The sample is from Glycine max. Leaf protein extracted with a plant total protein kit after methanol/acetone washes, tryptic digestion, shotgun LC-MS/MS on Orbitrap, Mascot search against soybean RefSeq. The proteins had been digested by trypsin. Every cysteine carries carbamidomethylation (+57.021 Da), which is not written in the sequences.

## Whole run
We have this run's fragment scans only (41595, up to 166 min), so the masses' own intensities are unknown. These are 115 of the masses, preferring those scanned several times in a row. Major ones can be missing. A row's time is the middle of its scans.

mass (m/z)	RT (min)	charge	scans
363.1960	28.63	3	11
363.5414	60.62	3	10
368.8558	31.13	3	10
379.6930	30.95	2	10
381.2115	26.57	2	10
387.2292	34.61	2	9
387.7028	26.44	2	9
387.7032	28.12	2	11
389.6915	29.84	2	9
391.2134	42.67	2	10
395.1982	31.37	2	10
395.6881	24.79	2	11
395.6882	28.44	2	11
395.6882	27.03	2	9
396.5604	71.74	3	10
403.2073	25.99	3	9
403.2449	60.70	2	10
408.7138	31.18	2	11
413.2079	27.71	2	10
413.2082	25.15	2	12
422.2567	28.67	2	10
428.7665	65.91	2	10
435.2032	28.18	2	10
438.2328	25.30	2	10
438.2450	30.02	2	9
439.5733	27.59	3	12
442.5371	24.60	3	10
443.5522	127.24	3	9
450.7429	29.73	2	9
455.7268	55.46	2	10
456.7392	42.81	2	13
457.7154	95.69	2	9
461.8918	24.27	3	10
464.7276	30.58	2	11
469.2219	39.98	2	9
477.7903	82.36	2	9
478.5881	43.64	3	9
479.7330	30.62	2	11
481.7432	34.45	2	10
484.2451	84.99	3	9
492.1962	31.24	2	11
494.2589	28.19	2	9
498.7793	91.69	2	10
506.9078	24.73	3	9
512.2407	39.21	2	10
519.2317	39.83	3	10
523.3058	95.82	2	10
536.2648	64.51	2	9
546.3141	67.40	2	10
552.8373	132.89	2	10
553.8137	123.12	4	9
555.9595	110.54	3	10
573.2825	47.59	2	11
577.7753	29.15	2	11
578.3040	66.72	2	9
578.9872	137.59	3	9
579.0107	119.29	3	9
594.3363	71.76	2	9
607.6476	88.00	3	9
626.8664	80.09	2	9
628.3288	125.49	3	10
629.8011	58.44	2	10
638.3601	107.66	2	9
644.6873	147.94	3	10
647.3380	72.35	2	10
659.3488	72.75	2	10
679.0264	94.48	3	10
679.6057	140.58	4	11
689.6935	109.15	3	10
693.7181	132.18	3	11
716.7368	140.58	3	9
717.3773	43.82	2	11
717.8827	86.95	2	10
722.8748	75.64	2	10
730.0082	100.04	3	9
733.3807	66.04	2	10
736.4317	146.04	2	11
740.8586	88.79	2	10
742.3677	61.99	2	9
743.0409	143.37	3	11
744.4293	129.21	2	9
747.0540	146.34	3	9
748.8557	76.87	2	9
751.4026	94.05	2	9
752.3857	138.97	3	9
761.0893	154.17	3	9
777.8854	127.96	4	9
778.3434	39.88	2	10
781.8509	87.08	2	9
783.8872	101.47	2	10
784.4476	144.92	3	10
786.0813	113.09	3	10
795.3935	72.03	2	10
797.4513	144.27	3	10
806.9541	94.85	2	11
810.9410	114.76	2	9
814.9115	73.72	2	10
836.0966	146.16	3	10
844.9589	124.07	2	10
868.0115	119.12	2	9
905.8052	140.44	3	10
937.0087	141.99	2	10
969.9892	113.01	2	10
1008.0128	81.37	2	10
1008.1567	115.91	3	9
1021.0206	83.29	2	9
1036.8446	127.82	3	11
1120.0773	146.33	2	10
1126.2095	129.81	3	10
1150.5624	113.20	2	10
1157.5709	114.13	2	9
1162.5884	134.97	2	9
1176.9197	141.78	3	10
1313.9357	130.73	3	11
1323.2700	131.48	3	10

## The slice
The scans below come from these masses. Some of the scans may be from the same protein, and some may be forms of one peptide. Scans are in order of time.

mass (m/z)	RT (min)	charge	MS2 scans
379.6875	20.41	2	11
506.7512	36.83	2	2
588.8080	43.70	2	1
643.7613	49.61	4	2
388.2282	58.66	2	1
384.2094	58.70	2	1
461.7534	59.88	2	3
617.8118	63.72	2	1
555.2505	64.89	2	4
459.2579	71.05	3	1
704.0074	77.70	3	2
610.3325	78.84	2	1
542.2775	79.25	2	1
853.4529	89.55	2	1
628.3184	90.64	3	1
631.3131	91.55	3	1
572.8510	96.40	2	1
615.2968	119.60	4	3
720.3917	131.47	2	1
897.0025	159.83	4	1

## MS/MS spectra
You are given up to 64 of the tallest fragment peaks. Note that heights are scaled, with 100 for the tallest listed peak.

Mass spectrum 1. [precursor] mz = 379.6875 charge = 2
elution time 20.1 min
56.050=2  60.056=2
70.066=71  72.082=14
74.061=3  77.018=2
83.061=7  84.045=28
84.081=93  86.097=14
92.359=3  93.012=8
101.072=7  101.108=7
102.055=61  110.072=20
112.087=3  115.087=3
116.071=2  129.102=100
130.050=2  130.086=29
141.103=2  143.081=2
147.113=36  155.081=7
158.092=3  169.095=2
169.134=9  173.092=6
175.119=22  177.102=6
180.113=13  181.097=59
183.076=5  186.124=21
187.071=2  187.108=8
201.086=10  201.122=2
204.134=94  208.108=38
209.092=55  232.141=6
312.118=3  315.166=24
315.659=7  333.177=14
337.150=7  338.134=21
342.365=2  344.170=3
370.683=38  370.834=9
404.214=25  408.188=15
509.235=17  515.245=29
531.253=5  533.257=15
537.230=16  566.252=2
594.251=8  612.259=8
ID: QPEAEGK
Certainty: confident, 99%
Matched peaks: 147.113 y1, 204.134 y2, 333.177 y3, 404.214 y4, 533.257 y5, 315.659 y6^2+, 612.259 b6, 129.102 y1-H2O, 130.086 y1-NH3, 186.124 y2-H2O, 187.108 y2-NH3, 315.166 y3-H2O, 515.245 y5-H2O, 208.108 b2-H2O, 209.092 b2-NH3, 337.150 b3-H2O, 338.134 b3-NH3, 408.188 b4-H2O, 537.230 b5-H2O, 594.251 b6-H2O, 101.072 a1, 370.683 precursor-H2O^2+, 173.092 int. EA-CO, 183.076 int. EA-H2O, 187.071 int. EG, 201.086 int. EA, 70.066 imm. P, 84.045 imm. E-H2O, 84.081 imm. K-NH3, 101.108 imm. K, 102.055 imm. E

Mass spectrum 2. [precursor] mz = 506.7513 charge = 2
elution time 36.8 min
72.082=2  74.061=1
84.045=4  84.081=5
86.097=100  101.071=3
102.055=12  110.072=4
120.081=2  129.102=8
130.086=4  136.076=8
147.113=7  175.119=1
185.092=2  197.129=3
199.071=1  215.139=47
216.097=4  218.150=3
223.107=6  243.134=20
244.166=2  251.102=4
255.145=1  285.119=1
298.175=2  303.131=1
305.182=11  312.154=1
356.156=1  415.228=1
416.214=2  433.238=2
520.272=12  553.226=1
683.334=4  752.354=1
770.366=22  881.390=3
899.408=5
ID: LESYSQSAK
Certainty: confident, 99%
Matched peaks: 147.113 y1, 218.150 y2, 305.182 y3, 433.238 y4, 520.272 y5, 683.334 y6, 770.366 y7, 899.408 y8, 243.134 b2, 129.102 y1-H2O, 130.086 y1-NH3, 415.228 y4-H2O, 416.214 y4-NH3, 752.354 y7-H2O, 881.390 y8-H2O, 312.154 b3-H2O, 215.139 a2, 216.097 int. SQ, 223.107 int. SY-CO, 251.102 int. SY, 285.119 int. SQS-H2O, 303.131 int. SQS, 84.045 imm. E-H2O, 84.081 imm. K-NH3, 86.097 imm. L/I, 101.071 imm. Q, 102.055 imm. E, 136.076 imm. Y

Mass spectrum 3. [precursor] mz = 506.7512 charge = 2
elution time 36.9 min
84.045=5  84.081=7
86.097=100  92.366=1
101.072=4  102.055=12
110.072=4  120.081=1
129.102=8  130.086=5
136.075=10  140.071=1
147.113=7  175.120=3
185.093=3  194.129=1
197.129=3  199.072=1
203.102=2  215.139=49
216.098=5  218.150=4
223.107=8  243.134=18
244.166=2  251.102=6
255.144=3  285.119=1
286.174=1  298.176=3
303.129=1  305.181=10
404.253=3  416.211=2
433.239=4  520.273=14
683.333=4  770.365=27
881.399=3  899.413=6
The same precursor as scan 2 and at about the same time. The peaks in common include that scan's y1, y2, y3, y4, y5, y6, y7 and y8.
ID: LESYSQSAK
Certainty: confident, 99%
Matched peaks: 147.113 y1, 218.150 y2, 305.181 y3, 433.239 y4, 520.273 y5, 683.333 y6, 770.365 y7, 899.413 y8, 243.134 b2, 129.102 y1-H2O, 130.086 y1-NH3, 416.211 y4-NH3, 881.399 y8-H2O, 215.139 a2, 216.098 int. SQ, 223.107 int. SY-CO, 251.102 int. SY, 285.119 int. SQS-H2O, 303.129 int. SQS, 84.045 imm. E-H2O, 84.081 imm. K-NH3, 86.097 imm. L/I, 101.072 imm. Q, 102.055 imm. E, 136.075 imm. Y

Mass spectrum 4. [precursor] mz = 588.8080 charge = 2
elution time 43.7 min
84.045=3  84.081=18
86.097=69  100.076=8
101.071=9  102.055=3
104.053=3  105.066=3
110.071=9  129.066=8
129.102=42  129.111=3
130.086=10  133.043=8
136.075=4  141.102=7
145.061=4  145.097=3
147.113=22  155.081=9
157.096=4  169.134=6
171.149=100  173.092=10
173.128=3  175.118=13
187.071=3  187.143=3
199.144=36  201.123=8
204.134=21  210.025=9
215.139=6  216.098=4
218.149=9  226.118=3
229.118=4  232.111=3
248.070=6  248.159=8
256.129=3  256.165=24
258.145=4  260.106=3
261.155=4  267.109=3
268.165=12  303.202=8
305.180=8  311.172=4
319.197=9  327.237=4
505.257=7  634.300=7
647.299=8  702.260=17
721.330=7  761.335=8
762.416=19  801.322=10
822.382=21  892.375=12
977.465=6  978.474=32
ID: VVGVTSEGETAK
Certainty: confident, 99%
Matched peaks: 147.113 y1, 218.149 y2, 319.197 y3, 505.257 y5, 634.300 y6, 721.330 y7, 822.382 y8, 978.474 y10, 199.144 b2, 256.165 b3, 129.102 y1-H2O, 130.086 y1-NH3, 201.123 y2-NH3, 171.149 a2, 258.145 int. GVT, 84.045 imm. E-H2O, 84.081 imm. K-NH3, 102.055 imm. E

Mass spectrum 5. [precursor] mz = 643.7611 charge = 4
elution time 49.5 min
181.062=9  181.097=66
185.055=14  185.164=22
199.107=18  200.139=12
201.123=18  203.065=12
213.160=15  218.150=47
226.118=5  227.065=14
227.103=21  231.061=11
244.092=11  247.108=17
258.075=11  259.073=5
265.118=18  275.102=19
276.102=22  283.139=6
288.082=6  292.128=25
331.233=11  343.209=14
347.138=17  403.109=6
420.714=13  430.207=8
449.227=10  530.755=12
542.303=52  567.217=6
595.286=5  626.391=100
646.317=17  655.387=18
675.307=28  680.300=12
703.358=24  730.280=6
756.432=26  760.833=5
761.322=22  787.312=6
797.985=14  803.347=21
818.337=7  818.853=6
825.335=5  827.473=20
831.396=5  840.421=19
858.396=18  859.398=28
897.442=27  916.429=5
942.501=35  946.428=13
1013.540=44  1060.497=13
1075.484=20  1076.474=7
ID: YQDDGDDKDSDEEYGHNEEIAK
Certainty: fairly confident, 90%
Matched peaks: 218.150 y2, 331.233 y3, 703.358 y6, 840.421 y7, 420.714 y7^2+, 897.442 y8, 449.227 y8^2+, 1060.497 y9, 530.755 y9^2+, 595.286 y10^2+, 760.833 y13^2+, 818.337 y14^2+, 292.128 b2, 200.139 y2-H2O, 201.123 y2-NH3, 275.102 b2-NH3, 288.082 int. DDG, 403.109 int. DDGD

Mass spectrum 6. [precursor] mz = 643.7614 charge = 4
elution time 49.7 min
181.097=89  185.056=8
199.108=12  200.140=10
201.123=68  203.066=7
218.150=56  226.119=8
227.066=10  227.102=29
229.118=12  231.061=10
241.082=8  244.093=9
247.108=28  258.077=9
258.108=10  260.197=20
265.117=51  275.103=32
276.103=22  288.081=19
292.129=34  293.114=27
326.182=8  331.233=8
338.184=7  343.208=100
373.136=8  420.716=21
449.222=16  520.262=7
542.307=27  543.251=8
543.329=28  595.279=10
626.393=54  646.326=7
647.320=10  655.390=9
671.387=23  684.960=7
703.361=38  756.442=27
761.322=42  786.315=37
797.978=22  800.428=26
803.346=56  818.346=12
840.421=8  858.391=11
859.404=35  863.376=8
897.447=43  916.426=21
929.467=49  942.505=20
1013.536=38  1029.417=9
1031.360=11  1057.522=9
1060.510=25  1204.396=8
Same precursor as scan 5 and at about the same time. Recurring here: scan 5's y6, y7, y7^2+, y8, y8^2+, y9, y10^2+ and y14^2+.
ID: YQDDGDDKDSDEEYGHNEEIAK
Certainty: fairly confident, 90%
Matched peaks: 218.150 y2, 331.233 y3, 703.361 y6, 840.421 y7, 420.716 y7^2+, 897.447 y8, 449.222 y8^2+, 1060.510 y9, 595.279 y10^2+, 818.346 y14^2+, 292.129 b2, 200.140 y2-H2O, 201.123 y2-NH3, 275.103 b2-NH3, 288.081 int. DDG, 373.136 int. NEE
Likely interfering peptide: DIQEEQTVPAR [z=2] - 229.118 b2, 343.208 y3, 543.329 y5, 671.387 y6, 800.428 y7, 929.467 y8, 1057.522 y9

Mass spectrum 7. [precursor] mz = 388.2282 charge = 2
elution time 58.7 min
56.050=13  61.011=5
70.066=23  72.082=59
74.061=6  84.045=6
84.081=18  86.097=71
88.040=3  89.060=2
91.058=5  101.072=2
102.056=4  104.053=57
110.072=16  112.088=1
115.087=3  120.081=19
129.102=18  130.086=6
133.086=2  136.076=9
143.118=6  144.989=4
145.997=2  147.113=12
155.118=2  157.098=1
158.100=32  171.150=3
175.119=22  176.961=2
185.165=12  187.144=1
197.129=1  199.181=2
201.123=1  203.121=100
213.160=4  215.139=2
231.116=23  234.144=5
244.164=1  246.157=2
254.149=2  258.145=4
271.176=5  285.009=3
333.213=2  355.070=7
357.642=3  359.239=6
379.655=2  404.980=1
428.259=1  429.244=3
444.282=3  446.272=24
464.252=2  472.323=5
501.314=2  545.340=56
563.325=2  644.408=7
ID: MVVASIR
Certainty: tentative, 55%
Matched peaks: 175.119 y1, 446.272 y4, 545.340 y5, 644.408 y6, 231.116 b2, 271.176 y2-NH3, 428.259 y4-H2O, 429.244 y4-NH3, 203.121 a2, 201.123 int. SI, 258.145 int. VAS, 72.082 imm. V, 86.097 imm. L/I, 104.053 imm. M, 112.088 imm. R-NH3

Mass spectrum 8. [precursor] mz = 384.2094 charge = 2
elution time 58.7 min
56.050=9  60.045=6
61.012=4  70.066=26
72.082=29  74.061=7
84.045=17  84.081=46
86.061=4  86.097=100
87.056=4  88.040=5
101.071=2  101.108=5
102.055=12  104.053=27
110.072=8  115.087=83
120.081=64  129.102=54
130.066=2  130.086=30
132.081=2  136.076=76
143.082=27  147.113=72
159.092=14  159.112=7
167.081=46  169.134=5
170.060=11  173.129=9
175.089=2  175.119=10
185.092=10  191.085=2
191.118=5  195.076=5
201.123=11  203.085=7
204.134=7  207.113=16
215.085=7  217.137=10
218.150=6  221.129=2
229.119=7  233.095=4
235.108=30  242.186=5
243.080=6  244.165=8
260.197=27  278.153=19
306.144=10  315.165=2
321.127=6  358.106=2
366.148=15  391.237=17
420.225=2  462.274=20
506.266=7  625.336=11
ID: AAYAMLK
Certainty: confident, 98%
Matched peaks: 147.113 y1, 260.197 y2, 391.237 y3, 462.274 y4, 625.336 y5, 143.082 b2, 306.144 b3, 129.102 y1-H2O, 130.086 y1-NH3, 242.186 y2-H2O, 115.087 a2, 278.153 a3, 175.089 int. AM-CO, 203.085 int. AM, 207.113 int. AY-CO, 235.108 int. AY, 366.148 int. YAM, 84.081 imm. K-NH3, 86.097 imm. L/I, 101.108 imm. K, 104.053 imm. M, 136.076 imm. Y

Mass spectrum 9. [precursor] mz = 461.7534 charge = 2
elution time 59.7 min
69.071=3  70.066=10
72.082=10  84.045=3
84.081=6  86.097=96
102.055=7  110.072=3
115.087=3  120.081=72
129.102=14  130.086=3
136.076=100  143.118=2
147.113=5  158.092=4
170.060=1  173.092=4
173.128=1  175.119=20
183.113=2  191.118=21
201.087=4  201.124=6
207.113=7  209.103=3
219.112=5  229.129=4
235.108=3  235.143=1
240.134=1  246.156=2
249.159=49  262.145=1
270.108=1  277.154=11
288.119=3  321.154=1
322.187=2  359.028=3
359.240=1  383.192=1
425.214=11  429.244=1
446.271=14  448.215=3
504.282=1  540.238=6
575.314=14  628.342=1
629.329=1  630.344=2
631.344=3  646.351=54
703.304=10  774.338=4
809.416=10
ID: LYAESLAR
Certainty: confident, 99%
Matched peaks: 175.119 y1, 246.156 y2, 359.240 y3, 446.271 y4, 575.314 y5, 646.351 y6, 809.416 y7, 277.154 b2, 158.092 y1-NH3, 229.129 y2-NH3, 429.244 y4-NH3, 628.342 y6-H2O, 629.329 y6-NH3, 249.159 a2, 173.092 int. AE-CO, 173.128 int. SL-CO, 183.113 int. SL-H2O, 201.087 int. AE, 201.124 int. SL, 207.113 int. YA-CO, 235.108 int. YA, 270.108 int. AES-H2O, 288.119 int. AES, 84.045 imm. E-H2O, 86.097 imm. L/I, 102.055 imm. E, 136.076 imm. Y

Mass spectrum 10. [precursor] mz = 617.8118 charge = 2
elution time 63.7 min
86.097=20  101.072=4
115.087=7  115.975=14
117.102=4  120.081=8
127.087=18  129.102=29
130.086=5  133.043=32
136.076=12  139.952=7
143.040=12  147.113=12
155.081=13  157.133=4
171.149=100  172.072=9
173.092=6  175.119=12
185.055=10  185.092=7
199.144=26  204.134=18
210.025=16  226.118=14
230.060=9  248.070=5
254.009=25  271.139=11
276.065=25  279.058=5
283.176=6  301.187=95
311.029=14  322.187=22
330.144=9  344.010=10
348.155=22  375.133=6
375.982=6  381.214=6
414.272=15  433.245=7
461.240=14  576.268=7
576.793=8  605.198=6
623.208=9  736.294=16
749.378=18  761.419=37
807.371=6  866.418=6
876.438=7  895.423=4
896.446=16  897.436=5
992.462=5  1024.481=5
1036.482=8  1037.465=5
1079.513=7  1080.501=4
ID: VVCDPSYLPGK
Certainty: confident, 99%
Matched peaks: 147.113 y1, 204.134 y2, 301.187 y3, 414.272 y4, 761.419 y7, 381.214 y7^2+, 876.438 y8, 1036.482 y9, 199.144 b2, 129.102 y1-H2O, 130.086 y1-NH3, 283.176 y3-H2O, 171.149 a2, 330.144 int. PSY-H2O, 348.155 int. PSY, 375.133 int. VCD, 461.240 int. PSYL, 86.097 imm. L/I, 133.043 imm. C(cam), 136.076 imm. Y

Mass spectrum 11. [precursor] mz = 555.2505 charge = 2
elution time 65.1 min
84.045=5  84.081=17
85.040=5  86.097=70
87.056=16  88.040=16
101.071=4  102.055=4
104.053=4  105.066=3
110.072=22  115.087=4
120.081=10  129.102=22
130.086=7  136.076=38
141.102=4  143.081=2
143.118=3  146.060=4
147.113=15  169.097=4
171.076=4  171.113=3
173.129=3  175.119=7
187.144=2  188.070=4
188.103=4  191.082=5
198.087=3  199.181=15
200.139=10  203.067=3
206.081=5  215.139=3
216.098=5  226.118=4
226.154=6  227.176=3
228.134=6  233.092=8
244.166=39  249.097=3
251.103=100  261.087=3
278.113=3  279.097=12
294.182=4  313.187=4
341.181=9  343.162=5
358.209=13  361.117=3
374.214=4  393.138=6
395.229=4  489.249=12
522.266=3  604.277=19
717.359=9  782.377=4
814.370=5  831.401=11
ID: DYNIDMNPK
Certainty: confident, 99%
Matched peaks: 147.113 y1, 244.166 y2, 358.209 y3, 489.249 y4, 604.277 y5, 717.359 y6, 831.401 y7, 279.097 b2, 393.138 b3, 129.102 y1-H2O, 130.086 y1-NH3, 226.154 y2-H2O, 341.181 y3-NH3, 814.370 y7-NH3, 261.087 b2-H2O, 88.040 a1, 251.103 a2, 200.139 int. NI-CO, 228.134 int. NI, 278.113 int. YN, 343.162 int. NID, 361.117 int. DMN, 84.081 imm. K-NH3, 86.097 imm. L/I, 87.056 imm. N, 104.053 imm. M, 136.076 imm. Y

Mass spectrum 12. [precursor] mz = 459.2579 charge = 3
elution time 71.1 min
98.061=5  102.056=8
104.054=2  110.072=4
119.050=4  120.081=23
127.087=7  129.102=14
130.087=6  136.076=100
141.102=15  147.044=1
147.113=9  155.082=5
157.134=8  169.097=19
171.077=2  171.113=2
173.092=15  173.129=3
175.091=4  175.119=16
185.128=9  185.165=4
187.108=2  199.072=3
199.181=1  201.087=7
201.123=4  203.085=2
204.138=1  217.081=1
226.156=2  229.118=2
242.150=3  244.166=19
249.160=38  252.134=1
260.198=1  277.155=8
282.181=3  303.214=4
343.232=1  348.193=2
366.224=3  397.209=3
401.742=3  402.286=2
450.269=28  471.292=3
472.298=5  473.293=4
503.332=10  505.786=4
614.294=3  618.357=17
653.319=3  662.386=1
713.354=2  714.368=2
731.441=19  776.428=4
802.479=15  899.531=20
ID: YLAEPALDTVKR
Certainty: confident, 99%
Matched peaks: 175.119 y1, 303.214 y2, 402.286 y3, 503.332 y4, 618.357 y5, 731.441 y6, 366.224 y6^2+, 802.479 y7, 401.742 y7^2+, 899.531 y8, 450.269 y8^2+, 277.155 b2, 348.193 b3, 505.786 y9-H2O^2+, 249.160 a2, 141.102 int. PA-CO, 157.134 int. LA-CO, 169.097 int. PA, 173.092 int. AE-CO, 173.129 int. TV-CO, 185.128 int. LA, 199.072 int. DT-H2O, 201.087 int. AE, 201.123 int. TV, 217.081 int. DT, 229.118 int. LD, 282.181 int. PAL, 397.209 int. PALD, 102.056 imm. E, 136.076 imm. Y

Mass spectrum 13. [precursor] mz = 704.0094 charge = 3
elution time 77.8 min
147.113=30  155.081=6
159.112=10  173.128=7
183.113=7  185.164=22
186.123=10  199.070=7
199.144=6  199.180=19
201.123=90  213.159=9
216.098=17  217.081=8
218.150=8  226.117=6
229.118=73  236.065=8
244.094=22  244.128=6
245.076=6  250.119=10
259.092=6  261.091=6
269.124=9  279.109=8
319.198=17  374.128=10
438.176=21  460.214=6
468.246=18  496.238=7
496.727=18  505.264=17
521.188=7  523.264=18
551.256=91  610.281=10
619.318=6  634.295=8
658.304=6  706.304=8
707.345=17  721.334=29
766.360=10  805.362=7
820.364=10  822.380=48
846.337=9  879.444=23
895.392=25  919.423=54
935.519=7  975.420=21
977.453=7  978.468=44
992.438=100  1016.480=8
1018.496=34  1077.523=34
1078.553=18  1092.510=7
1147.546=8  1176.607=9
Relative to scan 4, this peptide measures about 933.40 Da heavier. Recurring here: that scan's y1, y2, y3, y5, y6, y7, y8 and y10.
ID: VEFDEEGKVVGVTSEGETAK
Certainty: confident, 99%
Matched peaks: 147.113 y1, 218.150 y2, 319.198 y3, 505.264 y5, 634.295 y6, 721.334 y7, 822.380 y8, 978.468 y10, 1077.523 y11, 1176.607 y12, 229.118 b2, 244.128 y5-H2O^2+, 805.362 y8-NH3, 201.123 a2, 521.188 int. EFDE

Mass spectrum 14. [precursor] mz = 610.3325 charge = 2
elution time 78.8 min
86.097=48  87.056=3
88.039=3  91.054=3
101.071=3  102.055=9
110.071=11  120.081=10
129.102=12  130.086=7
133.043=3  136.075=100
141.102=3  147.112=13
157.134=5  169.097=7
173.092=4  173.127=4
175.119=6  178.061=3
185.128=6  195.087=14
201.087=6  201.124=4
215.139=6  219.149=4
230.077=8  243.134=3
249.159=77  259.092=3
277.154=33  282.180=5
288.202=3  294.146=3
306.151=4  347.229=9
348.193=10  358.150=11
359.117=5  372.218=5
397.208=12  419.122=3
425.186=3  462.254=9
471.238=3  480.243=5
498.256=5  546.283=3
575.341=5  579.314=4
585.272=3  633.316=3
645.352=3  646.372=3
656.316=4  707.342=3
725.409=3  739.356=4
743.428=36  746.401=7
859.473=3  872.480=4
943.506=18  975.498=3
Relative to scan 12, the neutral mass is about 156.10 Da lighter. Shared peaks include that scan's b2 and b3. Moved by the same mass: scan 12's y2 to 147.112 (y1 here), y4 to 347.229 (y3 here), y5 to 462.254 (y4 here), y6 to 575.341 (y5 here), y7 to 646.372 (y6 here).
ID: YLAEPALDTVK
Certainty: confident, 99%
Matched peaks: 147.112 y1, 347.229 y3, 462.254 y4, 575.341 y5, 646.372 y6, 743.428 y7, 372.218 y7^2+, 943.506 y9, 277.154 b2, 348.193 b3, 129.102 y1-H2O, 130.086 y1-NH3, 249.159 a2, 141.102 int. PA-CO, 157.134 int. LA-CO, 169.097 int. PA, 173.092 int. AE-CO, 173.127 int. TV-CO, 185.128 int. LA, 201.087 int. AE, 201.124 int. TV, 282.180 int. PAL, 397.208 int. PALD, 498.256 int. PALDT, 86.097 imm. L/I, 88.039 imm. D, 102.055 imm. E, 136.075 imm. Y
Likely interfering peptide: GHYLNATAGTCEEMM[+15.9949]K [z=3] - 195.087 b2, 294.146 y2, 358.150 b3, 425.186 y3, 471.238 b4, 656.316 b6

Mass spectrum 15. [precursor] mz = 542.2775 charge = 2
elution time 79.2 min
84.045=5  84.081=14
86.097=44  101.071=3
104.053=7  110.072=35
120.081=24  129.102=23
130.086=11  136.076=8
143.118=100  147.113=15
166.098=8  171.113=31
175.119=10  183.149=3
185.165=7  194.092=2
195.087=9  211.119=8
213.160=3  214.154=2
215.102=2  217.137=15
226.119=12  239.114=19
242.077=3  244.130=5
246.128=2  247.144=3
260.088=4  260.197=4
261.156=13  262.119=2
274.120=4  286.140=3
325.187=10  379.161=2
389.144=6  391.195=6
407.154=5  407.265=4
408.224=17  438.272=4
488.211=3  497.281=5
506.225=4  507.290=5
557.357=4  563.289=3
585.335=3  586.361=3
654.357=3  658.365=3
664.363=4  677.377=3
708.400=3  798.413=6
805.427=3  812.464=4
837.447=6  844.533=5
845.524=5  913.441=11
ID: AVDGSFVFNK
Certainty: confident, 99%
Matched peaks: 147.113 y1, 261.156 y2, 408.224 y3, 507.290 y4, 654.357 y5, 798.413 y7, 913.441 y8, 171.113 b2, 286.140 b3, 129.102 y1-H2O, 130.086 y1-NH3, 244.130 y2-NH3, 391.195 y3-NH3, 143.118 a2, 215.102 int. VD, 242.077 int. DGS-H2O, 247.144 int. FV, 260.088 int. DGS, 262.119 int. FN, 407.154 int. DGSF, 84.081 imm. K-NH3, 120.081 imm. F

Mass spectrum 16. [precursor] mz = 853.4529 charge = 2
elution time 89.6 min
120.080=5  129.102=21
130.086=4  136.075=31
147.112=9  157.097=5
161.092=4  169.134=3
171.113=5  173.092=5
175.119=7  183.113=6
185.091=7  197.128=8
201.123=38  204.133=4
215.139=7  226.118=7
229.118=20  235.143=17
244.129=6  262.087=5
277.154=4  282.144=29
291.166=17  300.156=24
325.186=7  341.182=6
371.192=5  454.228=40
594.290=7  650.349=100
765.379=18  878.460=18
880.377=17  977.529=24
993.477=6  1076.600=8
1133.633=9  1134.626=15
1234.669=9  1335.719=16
ID: EVAATTGVVLDPVYSGK
Certainty: confident, 99%
Matched peaks: 147.112 y1, 204.133 y2, 291.166 y3, 454.228 y4, 650.349 y6, 765.379 y7, 878.460 y8, 977.529 y9, 1076.600 y10, 1133.633 y11, 1234.669 y12, 1335.719 y13, 229.118 b2, 300.156 b3, 371.192 b4, 129.102 y1-H2O, 130.086 y1-NH3, 282.144 b3-H2O, 201.123 a2, 157.097 int. GV, 169.134 int. PV-CO, 171.113 int. VA, 173.092 int. AT, 197.128 int. PV, 226.118 int. AAT-H2O, 244.129 int. AAT, 136.075 imm. Y

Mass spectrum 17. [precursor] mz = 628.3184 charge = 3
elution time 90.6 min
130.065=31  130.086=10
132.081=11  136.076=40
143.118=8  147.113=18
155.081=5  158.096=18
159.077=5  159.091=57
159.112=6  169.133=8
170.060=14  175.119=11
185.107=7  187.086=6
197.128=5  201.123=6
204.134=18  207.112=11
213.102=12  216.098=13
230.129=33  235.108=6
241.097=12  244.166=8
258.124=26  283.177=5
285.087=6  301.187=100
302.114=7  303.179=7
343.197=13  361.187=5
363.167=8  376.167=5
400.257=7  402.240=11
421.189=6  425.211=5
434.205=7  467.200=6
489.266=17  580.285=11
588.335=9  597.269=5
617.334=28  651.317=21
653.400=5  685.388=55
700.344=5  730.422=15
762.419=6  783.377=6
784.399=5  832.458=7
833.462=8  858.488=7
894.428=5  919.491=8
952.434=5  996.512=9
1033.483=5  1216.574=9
ID: LSHSQFTYSFPVSTGPK
Certainty: confident, 99%
Matched peaks: 147.113 y1, 244.166 y2, 301.187 y3, 489.266 y5, 588.335 y6, 685.388 y7, 343.197 y7^2+, 832.458 y8, 919.491 y9, 201.123 b2, 425.211 b4, 700.344 b6, 130.086 y1-NH3, 283.177 y3-H2O, 783.377 b7-H2O, 1033.483 b9-H2O, 363.167 int. SQF, 136.076 imm. Y

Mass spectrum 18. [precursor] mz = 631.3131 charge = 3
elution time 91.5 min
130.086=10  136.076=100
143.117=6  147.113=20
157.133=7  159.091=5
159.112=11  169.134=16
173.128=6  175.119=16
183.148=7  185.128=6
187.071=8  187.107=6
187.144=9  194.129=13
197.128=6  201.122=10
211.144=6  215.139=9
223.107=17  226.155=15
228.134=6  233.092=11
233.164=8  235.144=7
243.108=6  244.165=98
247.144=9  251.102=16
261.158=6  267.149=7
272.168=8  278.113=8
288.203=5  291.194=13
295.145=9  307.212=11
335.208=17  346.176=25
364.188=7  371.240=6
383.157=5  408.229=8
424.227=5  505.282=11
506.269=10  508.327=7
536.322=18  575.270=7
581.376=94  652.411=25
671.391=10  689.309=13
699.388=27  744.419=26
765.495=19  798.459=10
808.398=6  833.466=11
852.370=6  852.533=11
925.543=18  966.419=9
ID: KFFIYVQNYNESDPK
Certainty: confident, 99%
Matched peaks: 147.113 y1, 244.165 y2, 575.270 y5, 689.309 y6, 852.370 y7, 966.419 y8, 536.322 b4, 699.388 b5, 798.459 b6, 130.086 y1-NH3, 226.155 y2-H2O, 508.327 a4, 671.391 a5, 408.229 int. FFI, 136.076 imm. Y

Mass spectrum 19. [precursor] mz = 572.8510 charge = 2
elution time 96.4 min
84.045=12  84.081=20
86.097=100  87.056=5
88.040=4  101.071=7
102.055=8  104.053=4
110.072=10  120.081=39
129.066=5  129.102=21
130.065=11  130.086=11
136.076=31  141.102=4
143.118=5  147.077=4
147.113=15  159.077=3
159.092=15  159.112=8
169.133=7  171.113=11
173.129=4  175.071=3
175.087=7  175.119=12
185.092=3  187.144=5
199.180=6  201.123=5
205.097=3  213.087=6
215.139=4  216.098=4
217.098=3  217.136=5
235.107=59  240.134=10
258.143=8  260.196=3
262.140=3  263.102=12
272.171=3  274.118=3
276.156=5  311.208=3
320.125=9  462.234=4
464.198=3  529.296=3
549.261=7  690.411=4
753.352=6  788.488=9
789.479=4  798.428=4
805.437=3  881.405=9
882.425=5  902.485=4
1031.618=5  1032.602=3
ID: IGSVTLTNVLK
Certainty: confident, 99%
Matched peaks: 147.113 y1, 260.196 y2, 788.488 y7, 1031.618 y10, 171.113 b2, 258.143 b3, 129.102 y1-H2O, 130.086 y1-NH3, 240.134 b3-H2O, 143.118 a2, 84.081 imm. K-NH3, 86.097 imm. L/I, 87.056 imm. N

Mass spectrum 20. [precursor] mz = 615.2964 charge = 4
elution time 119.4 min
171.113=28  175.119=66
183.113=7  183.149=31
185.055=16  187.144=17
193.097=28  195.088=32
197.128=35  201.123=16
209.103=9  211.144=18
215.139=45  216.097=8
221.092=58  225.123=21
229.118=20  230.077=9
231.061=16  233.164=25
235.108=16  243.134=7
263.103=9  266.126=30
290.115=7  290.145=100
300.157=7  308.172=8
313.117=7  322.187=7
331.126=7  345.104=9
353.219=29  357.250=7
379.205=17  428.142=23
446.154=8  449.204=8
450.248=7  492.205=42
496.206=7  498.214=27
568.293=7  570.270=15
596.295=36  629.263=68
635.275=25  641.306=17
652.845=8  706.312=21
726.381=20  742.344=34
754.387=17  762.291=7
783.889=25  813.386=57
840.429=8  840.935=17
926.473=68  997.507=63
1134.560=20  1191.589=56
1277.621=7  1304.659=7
ID: YGLDDNTIDFIGHALALHSDDR
Certainty: confident, 99%
Matched peaks: 175.119 y1, 290.145 y2, 492.205 y4, 629.263 y5, 742.344 y6, 813.386 y7, 926.473 y8, 997.507 y9, 1134.560 y10, 1191.589 y11, 596.295 y11^2+, 1304.659 y12, 652.845 y12^2+, 726.381 y13^2+, 783.889 y14^2+, 840.429 y15^2+, 221.092 b2, 449.204 b4, 762.291 b7-NH3, 193.097 a2, 171.113 int. GL, 187.144 int. TI-CO, 195.088 int. GH, 197.128 int. TI-H2O, 201.123 int. LD-CO, 209.103 int. HA, 215.139 int. TI, 216.097 int. NT, 229.118 int. LD, 230.077 int. DN, 231.061 int. DD, 235.108 int. DF-CO, 263.103 int. DF, 266.126 int. GHA, 308.172 int. IGH, 313.117 int. DNT-H2O, 322.187 int. HAL, 331.126 int. DNT, 345.104 int. DDN, 446.154 int. DDNT

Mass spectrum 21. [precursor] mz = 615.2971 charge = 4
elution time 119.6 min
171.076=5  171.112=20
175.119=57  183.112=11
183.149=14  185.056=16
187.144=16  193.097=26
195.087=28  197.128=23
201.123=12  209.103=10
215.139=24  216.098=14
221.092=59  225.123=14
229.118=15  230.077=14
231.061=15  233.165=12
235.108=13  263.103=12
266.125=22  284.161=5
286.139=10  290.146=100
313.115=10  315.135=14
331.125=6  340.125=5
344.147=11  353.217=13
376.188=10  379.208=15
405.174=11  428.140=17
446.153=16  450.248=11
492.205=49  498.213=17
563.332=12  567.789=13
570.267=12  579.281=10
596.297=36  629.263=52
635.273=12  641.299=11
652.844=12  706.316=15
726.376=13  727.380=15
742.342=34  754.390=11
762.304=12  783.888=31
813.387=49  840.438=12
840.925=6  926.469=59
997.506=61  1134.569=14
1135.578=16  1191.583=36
Same precursor as scan 20 and at about the same time. Shared peaks include scan 20's y9, y10, y11, y11^2+, y12^2+, y13^2+, y14^2+ and y15^2+.
ID: YGLDDNTIDFIGHALALHSDDR
Certainty: confident, 99%
Matched peaks: 175.119 y1, 290.146 y2, 405.174 y3, 492.205 y4, 629.263 y5, 315.135 y5^2+, 742.342 y6, 813.387 y7, 926.469 y8, 997.506 y9, 1134.569 y10, 567.789 y10^2+, 1191.583 y11, 596.297 y11^2+, 652.844 y12^2+, 726.376 y13^2+, 783.888 y14^2+, 840.438 y15^2+, 221.092 b2, 193.097 a2, 171.112 int. GL, 187.144 int. TI-CO, 195.087 int. GH, 197.128 int. TI-H2O, 201.123 int. LD-CO, 209.103 int. HA, 215.139 int. TI, 216.098 int. NT, 229.118 int. LD, 230.077 int. DN, 231.061 int. DD, 235.108 int. DF-CO, 263.103 int. DF, 266.125 int. GHA, 286.139 int. GLD, 313.115 int. DNT-H2O, 331.125 int. DNT, 340.125 int. HSD, 344.147 int. LDD, 376.188 int. IDF, 379.208 int. IGHA, 446.153 int. DDNT, 1135.578 y10 isotope

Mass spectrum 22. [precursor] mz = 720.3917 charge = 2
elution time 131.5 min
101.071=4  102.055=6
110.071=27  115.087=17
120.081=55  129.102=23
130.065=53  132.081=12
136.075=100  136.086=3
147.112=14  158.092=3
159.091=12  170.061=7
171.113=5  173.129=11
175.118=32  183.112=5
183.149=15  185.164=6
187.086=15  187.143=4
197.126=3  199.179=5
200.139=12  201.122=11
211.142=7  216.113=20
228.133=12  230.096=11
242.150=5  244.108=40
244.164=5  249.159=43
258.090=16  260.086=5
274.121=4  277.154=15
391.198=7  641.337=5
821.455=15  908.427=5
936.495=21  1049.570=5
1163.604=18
ID: YLNLDCFLILR
Certainty: confident, 99%
Matched peaks: 175.118 y1, 821.455 y6, 936.495 y7, 1049.570 y8, 1163.604 y9, 277.154 b2, 391.198 b3, 158.092 y1-NH3, 249.159 a2, 200.139 int. LN-CO, 228.133 int. LN, 120.081 imm. F, 136.075 imm. Y

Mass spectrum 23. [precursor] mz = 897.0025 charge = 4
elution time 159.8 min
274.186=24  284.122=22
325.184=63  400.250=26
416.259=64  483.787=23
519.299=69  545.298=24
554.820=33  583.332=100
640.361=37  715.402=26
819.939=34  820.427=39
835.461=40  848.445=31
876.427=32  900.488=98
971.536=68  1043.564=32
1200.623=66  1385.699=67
ID: NPIISAASVIAAGLAVGLASIGPGVGQGTAAGQAVEGIAR
Certainty: fairly confident, 90%
Matched peaks: 416.259 y4, 545.298 y5, 715.402 y7, 900.488 y9, 971.536 y10, 1200.623 y13, 1385.699 y15, 819.939 y18^2+, 848.445 y19^2+, 325.184 b3, 835.461 b9-H2O

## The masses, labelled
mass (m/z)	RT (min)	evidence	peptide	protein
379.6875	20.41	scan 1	QPEAEGK	atpH
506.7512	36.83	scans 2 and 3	LESYSQSAK	DUF7734 domain-containing protein (I1JDI2)
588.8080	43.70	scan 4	VVGVTSEGETAK	Guanosine nucleotide diphosphate dissociation inhibitor (I1KSQ0)
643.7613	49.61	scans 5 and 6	YQDDGDDKDSDEEYGHNEEIAK	DUF7734 domain-containing protein (I1JDI2)
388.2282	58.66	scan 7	MVVASIR (uncertain)	-
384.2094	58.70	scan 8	AAYAMLK	D-cysteine desulfhydrase (A0A0R0K188)
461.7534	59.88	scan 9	LYAESLAR	Guanosine nucleotide diphosphate dissociation inhibitor (I1KSQ0)
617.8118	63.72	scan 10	VVCDPSYLPGK	Guanosine nucleotide diphosphate dissociation inhibitor (I1KSQ0)
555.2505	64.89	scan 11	DYNIDMNPK	Guanosine nucleotide diphosphate dissociation inhibitor (I1KSQ0)
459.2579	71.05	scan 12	YLAEPALDTVKR	Guanosine nucleotide diphosphate dissociation inhibitor (I1KSQ0)
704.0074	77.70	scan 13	VEFDEEGKVVGVTSEGETAK	Guanosine nucleotide diphosphate dissociation inhibitor (I1KSQ0)
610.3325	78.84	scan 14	YLAEPALDTVK	Guanosine nucleotide diphosphate dissociation inhibitor (I1KSQ0)
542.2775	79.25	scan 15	AVDGSFVFNK	Guanosine nucleotide diphosphate dissociation inhibitor (I1KSQ0)
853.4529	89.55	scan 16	EVAATTGVVLDPVYSGK	D-cysteine desulfhydrase (A0A0R0K188)
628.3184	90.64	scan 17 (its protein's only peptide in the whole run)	LSHSQFTYSFPVSTGPK	Protein kinase domain-containing protein (I1KWH3) (rests on one peptide)
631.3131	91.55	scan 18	KFFIYVQNYNESDPK	Guanosine nucleotide diphosphate dissociation inhibitor (I1KSQ0)
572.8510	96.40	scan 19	IGSVTLTNVLK	D-cysteine desulfhydrase (A0A0R0K188)
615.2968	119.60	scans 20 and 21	YGLDDNTIDFIGHALALHSDDR	Guanosine nucleotide diphosphate dissociation inhibitor (I1KSQ0)
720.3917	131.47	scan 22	YLNLDCFLILR	D-cysteine desulfhydrase (A0A0R0K188)
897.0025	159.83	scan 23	NPIISAASVIAAGLAVGLASIGPGVGQGTAAGQAVEGIAR	atpH

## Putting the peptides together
- Scans 1 and 23: 2 peptides of ATP synthase subunit c, chloroplastic (atpH, P69195). These scans cover residues 2-48 of its 81 residues.
- Scans 2, 3, 5 and 6: 2 peptides of DUF7734 domain-containing protein (LOC100810515, I1JDI2). These scans cover residues 70-100 of its 180 residues.
- Scans 4, 9, 10, 11, 12, 13, 14, 15, 18, 20 and 21: 10 peptides of Guanosine nucleotide diphosphate dissociation inhibitor (LOC100784639, I1KSQ0). These scans cover residues 70-78, 103-112, 141-155, 174-207, 210-217, 258-277 and 281-291 of its 444 residues.
- Scans 8, 16, 19 and 22: 4 peptides of D-cysteine desulfhydrase (LOC100815229, A0A0R0K188). These scans cover residues 110-120, 157-167 and 298-321 of its 379 residues.